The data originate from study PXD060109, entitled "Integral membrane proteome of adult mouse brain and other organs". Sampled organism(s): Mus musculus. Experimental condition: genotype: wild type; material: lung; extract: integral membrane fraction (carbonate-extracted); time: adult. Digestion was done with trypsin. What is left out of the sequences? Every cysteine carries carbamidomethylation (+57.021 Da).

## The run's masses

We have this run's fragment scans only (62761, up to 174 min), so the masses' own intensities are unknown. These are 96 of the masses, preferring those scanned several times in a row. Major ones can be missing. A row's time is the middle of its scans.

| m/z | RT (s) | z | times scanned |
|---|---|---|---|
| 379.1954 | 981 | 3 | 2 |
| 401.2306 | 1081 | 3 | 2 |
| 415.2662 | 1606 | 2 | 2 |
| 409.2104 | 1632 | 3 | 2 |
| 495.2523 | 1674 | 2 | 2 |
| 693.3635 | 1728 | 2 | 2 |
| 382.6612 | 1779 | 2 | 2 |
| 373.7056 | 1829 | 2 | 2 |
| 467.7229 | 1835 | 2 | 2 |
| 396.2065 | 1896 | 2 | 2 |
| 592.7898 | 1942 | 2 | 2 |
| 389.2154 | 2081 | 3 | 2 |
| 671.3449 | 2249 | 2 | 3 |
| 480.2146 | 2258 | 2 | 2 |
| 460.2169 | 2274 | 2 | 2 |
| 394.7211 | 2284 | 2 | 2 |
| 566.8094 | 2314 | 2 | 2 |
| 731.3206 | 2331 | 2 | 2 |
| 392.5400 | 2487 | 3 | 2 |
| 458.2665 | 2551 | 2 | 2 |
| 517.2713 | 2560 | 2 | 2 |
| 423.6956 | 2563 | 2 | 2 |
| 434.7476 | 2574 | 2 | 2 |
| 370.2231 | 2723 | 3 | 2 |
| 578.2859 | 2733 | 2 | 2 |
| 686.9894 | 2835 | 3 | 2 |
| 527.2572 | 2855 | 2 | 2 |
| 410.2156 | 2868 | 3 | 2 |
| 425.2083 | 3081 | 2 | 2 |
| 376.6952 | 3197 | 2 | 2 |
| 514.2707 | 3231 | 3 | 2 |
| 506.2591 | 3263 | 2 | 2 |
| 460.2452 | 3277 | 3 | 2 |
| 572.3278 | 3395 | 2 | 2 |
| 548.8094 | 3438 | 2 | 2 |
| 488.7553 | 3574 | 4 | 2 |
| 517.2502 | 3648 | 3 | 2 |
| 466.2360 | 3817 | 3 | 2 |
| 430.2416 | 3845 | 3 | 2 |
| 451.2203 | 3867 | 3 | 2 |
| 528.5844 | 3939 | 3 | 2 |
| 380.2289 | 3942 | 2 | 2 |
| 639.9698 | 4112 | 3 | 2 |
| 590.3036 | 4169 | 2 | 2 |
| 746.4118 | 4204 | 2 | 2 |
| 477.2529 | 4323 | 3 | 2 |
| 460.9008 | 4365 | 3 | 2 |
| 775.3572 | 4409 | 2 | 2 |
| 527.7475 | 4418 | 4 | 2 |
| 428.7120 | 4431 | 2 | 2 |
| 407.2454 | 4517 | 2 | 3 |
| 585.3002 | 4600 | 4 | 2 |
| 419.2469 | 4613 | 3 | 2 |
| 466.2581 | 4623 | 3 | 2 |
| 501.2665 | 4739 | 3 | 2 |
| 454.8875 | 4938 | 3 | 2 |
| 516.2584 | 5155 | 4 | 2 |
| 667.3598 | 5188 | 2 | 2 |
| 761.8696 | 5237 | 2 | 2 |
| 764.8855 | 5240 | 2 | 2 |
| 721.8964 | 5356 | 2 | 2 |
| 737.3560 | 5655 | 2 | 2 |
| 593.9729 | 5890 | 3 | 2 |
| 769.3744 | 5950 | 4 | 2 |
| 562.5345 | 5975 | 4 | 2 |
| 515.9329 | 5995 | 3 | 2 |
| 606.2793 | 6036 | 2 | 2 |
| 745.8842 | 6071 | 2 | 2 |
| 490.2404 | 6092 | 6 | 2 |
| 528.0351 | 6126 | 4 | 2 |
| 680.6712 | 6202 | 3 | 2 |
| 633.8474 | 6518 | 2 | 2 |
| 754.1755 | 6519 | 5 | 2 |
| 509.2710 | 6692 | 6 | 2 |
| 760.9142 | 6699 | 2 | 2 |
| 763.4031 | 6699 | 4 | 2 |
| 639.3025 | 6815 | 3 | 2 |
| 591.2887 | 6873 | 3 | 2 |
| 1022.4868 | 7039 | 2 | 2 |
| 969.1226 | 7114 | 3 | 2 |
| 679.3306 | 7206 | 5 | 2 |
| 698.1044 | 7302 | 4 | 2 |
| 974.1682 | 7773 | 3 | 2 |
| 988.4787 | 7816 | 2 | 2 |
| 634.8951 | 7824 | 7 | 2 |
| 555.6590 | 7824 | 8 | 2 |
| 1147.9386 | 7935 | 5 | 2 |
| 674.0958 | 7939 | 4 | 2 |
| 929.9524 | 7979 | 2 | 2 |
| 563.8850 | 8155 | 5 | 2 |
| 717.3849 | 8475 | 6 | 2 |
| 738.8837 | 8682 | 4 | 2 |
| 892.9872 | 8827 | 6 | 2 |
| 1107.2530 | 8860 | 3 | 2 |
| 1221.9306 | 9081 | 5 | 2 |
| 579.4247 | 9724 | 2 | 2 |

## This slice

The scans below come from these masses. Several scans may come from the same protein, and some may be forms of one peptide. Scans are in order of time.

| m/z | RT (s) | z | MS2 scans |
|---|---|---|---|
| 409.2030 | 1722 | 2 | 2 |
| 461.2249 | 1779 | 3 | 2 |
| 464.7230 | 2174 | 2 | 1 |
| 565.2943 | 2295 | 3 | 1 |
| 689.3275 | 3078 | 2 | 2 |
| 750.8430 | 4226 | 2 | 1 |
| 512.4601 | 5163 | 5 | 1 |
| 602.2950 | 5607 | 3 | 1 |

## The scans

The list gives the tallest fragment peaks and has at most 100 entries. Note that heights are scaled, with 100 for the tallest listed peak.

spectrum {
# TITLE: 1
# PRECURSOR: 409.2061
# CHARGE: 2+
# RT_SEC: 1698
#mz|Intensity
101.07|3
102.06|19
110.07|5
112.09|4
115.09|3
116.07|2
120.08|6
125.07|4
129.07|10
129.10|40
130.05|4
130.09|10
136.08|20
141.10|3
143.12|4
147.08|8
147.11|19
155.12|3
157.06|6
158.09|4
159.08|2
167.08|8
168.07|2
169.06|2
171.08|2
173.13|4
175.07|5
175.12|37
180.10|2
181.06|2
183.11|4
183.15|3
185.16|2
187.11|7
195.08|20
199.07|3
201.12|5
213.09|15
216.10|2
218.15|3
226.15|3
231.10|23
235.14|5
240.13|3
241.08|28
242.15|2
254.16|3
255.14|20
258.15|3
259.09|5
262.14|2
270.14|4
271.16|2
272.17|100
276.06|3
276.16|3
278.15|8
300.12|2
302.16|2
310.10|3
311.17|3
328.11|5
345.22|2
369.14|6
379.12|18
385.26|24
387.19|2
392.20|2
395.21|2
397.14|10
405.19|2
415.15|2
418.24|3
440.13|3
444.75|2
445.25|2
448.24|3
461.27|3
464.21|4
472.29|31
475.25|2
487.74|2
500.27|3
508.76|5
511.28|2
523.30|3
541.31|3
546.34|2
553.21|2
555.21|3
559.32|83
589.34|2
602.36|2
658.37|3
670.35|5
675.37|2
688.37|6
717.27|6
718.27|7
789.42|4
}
Possible sequences:
  EESSIPR, high
From: Holocytochrome c-type synthase (Hccs, P53702)
Labelled peaks:
102.06: a1+
112.09: immonium R-NH3
147.08: int. SS-CO
157.06: int. SS-H2O
158.09: y1-NH3+
173.13: int. SI-CO
175.07: int. SS
175.12: y1+
183.11: int. SI-H2O
201.12: int. SI
231.10: a2+
241.08: b2-H2O+
254.16: y2-H2O+
255.14: y2-NH3+
259.09: b2+
271.16: y5-H2O++
272.17: y2+
328.11: b3-H2O+
385.26: y3+
415.15: b4-H2O+
472.29: y4+
541.31: y5-H2O+
559.32: y5+
670.35: y6-H2O+
688.37: y6+

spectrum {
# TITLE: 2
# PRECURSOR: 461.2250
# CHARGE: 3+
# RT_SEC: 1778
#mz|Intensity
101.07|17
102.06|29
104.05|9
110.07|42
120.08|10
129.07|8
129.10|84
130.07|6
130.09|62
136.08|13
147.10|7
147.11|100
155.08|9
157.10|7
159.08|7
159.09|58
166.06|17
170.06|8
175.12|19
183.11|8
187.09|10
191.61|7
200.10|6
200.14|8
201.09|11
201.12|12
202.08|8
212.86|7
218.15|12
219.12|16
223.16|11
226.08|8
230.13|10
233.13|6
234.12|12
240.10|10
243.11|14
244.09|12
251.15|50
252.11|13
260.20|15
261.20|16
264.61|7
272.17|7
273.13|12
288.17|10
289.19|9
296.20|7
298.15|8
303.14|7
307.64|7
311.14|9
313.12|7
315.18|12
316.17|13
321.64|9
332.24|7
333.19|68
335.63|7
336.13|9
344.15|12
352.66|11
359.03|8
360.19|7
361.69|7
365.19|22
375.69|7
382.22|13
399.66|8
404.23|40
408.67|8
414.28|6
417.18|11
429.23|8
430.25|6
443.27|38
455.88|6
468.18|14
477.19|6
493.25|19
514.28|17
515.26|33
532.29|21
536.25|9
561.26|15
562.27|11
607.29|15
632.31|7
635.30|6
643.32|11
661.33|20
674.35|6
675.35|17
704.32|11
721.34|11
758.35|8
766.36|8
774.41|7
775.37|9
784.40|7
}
Possible sequences:
  IHNQNNEQAWK, high
From: Holocytochrome c-type synthase (Hccs, P53702)
Labelled peaks:
101.07: immonium Q
102.06: immonium E
110.07: immonium H
129.10: y1-H2O+
130.09: y1-NH3+
147.11: y1+
159.09: immonium W
200.10: int. QA
223.16: a2+
243.11: int. NQ
244.09: int. NE
251.15: b2+
252.11: int. HN
316.17: y2-NH3+
333.19: y2+
352.66: b6-NH3++
365.19: b3+
404.23: y3+
417.18: b7-NH3++
493.25: b4+
514.28: y4-H2O+
515.26: y4-NH3+
532.29: y4+
607.29: b5+
643.32: y5-H2O+
661.33: y5+
704.32: b6-NH3+
721.34: b6+
758.35: y6-NH3+
775.37: y6+

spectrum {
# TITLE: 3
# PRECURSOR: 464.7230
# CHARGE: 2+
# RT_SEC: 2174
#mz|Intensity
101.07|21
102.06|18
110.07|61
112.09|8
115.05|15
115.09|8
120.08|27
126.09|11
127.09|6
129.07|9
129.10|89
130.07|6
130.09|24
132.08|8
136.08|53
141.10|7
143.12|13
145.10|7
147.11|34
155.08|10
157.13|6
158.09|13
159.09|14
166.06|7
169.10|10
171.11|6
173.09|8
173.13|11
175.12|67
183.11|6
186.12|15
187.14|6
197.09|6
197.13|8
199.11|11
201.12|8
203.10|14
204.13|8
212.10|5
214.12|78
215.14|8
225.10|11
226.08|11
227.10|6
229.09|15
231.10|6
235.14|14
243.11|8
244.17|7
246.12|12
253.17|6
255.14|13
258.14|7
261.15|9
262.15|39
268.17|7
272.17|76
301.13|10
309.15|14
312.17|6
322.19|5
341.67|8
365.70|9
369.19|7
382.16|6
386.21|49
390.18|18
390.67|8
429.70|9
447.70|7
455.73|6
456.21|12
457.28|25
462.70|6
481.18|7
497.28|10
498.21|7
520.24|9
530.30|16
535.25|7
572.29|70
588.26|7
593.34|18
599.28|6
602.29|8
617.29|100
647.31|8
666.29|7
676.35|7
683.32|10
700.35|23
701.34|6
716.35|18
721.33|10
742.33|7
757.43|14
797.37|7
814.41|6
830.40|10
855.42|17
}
Possible sequences:
  GGNQWNPR, high
From: Isoform 2 of Band 4.1-like protein 5 (Epb41l5, Q8BGS1-2)
Labelled peaks:
101.07: immonium Q
112.09: immonium R-NH3
115.05: b2+
158.09: y1-NH3+
159.09: immonium W
175.12: y1+
229.09: b3+
255.14: y2-NH3+
272.17: y2+
369.19: y3-NH3+
386.21: y3+
572.29: y4+
683.32: y5-NH3+
700.35: y5+
797.37: y6-NH3+

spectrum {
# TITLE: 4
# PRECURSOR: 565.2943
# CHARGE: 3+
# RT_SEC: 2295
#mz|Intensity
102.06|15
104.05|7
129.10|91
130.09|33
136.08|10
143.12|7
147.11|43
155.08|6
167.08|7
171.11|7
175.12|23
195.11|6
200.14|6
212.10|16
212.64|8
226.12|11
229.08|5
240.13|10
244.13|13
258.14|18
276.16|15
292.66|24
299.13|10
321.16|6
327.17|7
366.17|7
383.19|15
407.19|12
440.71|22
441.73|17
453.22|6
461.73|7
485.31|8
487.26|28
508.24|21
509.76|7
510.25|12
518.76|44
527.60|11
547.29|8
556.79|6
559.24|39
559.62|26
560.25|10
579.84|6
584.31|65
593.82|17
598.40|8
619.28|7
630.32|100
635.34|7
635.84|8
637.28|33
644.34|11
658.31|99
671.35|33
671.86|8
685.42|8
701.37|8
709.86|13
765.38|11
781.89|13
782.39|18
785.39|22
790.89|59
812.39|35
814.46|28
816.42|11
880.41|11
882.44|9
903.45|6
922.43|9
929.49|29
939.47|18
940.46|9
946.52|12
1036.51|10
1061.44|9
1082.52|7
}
Possible sequences: unidentified
Seems to contain ions of: REESGVPGPNSPPTNR (3+, m/z 565.28): y1+ 175.12, y4+ 487.26, y5+ 584.31, b6+ 658.31, y6+ 671.35, y7+ 785.39, b8+ 812.39, y9+ 939.47

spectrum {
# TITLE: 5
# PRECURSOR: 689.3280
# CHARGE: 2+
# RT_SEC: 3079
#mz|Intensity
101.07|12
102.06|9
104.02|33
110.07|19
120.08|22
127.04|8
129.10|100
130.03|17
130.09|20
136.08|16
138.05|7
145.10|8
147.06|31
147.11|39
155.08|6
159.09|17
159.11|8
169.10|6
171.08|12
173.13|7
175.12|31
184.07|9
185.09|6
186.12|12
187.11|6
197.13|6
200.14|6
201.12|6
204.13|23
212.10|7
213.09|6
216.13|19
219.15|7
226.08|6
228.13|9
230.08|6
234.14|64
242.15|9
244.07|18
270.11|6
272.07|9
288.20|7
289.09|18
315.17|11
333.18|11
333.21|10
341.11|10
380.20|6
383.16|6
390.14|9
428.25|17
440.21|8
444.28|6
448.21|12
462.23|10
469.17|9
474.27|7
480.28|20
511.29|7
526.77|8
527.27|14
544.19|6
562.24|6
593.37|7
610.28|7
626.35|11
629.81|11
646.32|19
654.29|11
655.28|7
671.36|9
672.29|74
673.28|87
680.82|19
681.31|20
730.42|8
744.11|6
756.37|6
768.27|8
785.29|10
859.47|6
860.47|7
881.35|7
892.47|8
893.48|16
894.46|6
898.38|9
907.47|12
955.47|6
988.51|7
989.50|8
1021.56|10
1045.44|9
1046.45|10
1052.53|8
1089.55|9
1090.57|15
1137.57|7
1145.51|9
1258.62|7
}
Possible sequences: unidentified

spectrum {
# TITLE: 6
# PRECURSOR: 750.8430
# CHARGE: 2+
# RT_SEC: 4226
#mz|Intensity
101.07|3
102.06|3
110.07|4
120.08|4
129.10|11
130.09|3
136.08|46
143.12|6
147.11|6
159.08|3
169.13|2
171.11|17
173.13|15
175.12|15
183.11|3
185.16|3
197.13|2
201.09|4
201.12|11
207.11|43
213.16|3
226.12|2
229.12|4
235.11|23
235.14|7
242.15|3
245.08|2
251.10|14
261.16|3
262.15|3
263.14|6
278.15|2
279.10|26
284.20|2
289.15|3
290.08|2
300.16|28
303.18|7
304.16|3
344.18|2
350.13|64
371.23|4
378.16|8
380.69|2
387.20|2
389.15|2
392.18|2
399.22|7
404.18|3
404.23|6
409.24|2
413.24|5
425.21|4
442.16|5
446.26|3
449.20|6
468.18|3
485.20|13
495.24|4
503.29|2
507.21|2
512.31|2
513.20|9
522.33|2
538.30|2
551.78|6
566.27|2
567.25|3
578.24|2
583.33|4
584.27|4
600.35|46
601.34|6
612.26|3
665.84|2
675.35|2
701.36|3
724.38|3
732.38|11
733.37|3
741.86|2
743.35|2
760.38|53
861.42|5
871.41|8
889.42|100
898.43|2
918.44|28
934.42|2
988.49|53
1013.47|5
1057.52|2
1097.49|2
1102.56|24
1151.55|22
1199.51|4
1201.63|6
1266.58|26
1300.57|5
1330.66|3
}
Possible sequences:
  AYDYVECPVTGAR, high
From: Holocytochrome c-type synthase (Hccs, P53702)
Labelled peaks:
102.06: immonium E
136.08: immonium Y
159.08: int. TG
169.13: int. PV-CO
173.13: int. VT-CO
175.12: y1+
183.11: int. VT-H2O
197.13: int. PV
201.12: int. VT
207.11: a2+
229.12: int. VE
235.11: b2+
235.14: int. YV-CO
251.10: int. YD-CO
263.14: int. YV
279.10: int. YD
290.08: int. EC
303.18: y3+
350.13: b3+
378.16: int. DYV
380.69: y7++
387.20: y4-NH3+
389.15: int. VEC
392.18: int. YVE
442.16: int. YDY
485.20: a4+
503.29: y5+
507.21: int. DYVE
513.20: b4+
584.27: a5+
600.35: y6+
612.26: b5+
743.35: y7-NH3+
760.38: y7+
871.41: y8-H2O+
889.42: y8+
988.49: y9+
1151.55: y10+
1266.58: y11+

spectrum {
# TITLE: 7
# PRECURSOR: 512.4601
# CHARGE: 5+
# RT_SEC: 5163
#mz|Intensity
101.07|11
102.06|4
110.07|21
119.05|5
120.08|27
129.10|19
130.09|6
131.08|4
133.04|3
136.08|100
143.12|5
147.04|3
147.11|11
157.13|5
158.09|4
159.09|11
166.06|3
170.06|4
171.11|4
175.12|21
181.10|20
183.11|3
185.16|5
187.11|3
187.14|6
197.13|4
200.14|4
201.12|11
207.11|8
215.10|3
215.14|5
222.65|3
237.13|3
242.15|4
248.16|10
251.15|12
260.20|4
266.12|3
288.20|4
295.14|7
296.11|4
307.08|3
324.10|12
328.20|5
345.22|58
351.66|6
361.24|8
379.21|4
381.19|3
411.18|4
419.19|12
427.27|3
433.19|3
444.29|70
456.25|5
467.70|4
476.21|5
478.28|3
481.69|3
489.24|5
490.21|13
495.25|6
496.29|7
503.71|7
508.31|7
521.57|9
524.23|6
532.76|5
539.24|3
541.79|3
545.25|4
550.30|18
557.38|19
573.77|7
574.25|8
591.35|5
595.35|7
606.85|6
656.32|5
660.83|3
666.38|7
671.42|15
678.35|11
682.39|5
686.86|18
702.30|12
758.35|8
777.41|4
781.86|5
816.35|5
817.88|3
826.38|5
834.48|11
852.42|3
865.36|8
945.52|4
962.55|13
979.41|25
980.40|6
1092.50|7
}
Possible sequences:
  YCENKFNDKHITTLQASFLTK, fairly high
From: Ras-related protein Rab-21 (Rab21, P35282)
Labelled peaks:
101.07: immonium Q
102.06: immonium E
110.07: immonium H
120.08: immonium F
129.10: y1-H2O+
130.09: y1-NH3+
133.04: immonium C(cam)
136.08: immonium Y
147.11: y1+
248.16: y2+
296.11: a2+
324.10: b2+
361.24: y3+
508.31: y4+
595.35: y5+
666.38: y6+
777.41: y7-NH3+
817.88: b13-NH3++
826.38: b13++

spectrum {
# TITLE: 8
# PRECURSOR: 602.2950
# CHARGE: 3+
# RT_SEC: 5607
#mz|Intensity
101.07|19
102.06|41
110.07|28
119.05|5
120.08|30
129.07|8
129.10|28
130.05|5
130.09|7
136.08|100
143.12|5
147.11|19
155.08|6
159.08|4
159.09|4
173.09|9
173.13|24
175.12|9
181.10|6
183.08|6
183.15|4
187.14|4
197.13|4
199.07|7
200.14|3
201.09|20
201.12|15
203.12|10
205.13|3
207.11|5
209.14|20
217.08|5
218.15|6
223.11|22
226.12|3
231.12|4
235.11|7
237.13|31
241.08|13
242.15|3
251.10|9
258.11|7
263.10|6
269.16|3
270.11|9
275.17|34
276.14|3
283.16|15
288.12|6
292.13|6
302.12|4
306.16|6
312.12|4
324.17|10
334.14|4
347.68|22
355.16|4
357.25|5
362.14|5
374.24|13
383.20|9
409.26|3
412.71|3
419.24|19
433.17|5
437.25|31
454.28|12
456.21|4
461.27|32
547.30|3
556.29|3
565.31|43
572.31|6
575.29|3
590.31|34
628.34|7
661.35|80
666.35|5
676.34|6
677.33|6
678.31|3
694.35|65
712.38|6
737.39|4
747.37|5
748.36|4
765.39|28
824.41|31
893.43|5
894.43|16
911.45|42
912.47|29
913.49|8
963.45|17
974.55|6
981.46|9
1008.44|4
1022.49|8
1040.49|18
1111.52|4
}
Possible sequences:
  HVSIQEAESYAESVGAK, high
From: Ras-related protein Rab-21 (Rab21, P35282)
Labelled peaks:
101.07: immonium Q
102.06: immonium E
110.07: immonium H
129.07: int. GA
129.10: y1-H2O+
130.09: y1-NH3+
136.08: immonium Y
147.11: y1+
173.09: int. EA-CO
183.08: int. EA-H2O
199.07: int. ES-H2O
200.14: y2-H2O+
201.09: int. EA
201.12: y2-NH3+
207.11: int. YA-CO
209.14: a2+
217.08: int. ES
218.15: y2+
223.11: int. SY-CO
235.11: int. YA
237.13: b2+
242.15: int. IQ
251.10: int. SY
258.11: int. QE
270.11: int. AES-H2O
275.17: y3+
283.16: b5++
288.12: int. AES
306.16: b3-H2O+
324.17: b3+
347.68: b6++
374.24: y4+
383.20: b7++
409.26: a4+
412.71: y8++
419.24: b4-H2O+
437.25: b4+
461.27: y5+
547.30: b5-H2O+
565.31: b5+
572.31: y6-H2O+
590.31: y6+
661.35: y7+
676.34: b6-H2O+
677.33: b6-NH3+
694.35: b6+
737.39: a7+
747.37: b7-H2O+
748.36: b7-NH3+
765.39: b7+
824.41: y8+
893.43: y9-H2O+
894.43: b8+
911.45: y9+
963.45: b9-H2O+
981.46: b9+
1022.49: y10-H2O+
1040.49: y10+
1111.52: y11+

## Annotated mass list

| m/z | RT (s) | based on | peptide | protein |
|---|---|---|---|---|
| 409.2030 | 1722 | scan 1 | EESSIPR | Hccs |
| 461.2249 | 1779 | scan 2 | IHNQNNEQAWK | Hccs |
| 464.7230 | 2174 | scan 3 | GGNQWNPR | Epb41l5 |
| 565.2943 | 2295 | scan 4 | unlabelled | - |
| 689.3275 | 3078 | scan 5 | unlabelled | - |
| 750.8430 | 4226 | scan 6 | AYDYVECPVTGAR | Hccs |
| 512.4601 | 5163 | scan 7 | YCENKFNDKHITTLQASFLTK | Rab21 |
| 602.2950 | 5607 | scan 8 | HVSIQEAESYAESVGAK | Rab21 |

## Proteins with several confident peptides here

- Scans 1, 2 and 6: 3 peptides of Holocytochrome c-type synthase (Hccs, P53702). These scans cover residues 64-76, 109-115 and 157-167 of its 272 residues.
- Scans 7 and 8: 2 peptides of Ras-related protein Rab-21 (Rab21, P35282). These scans cover residues 37-57 and 139-155 of its 222 residues.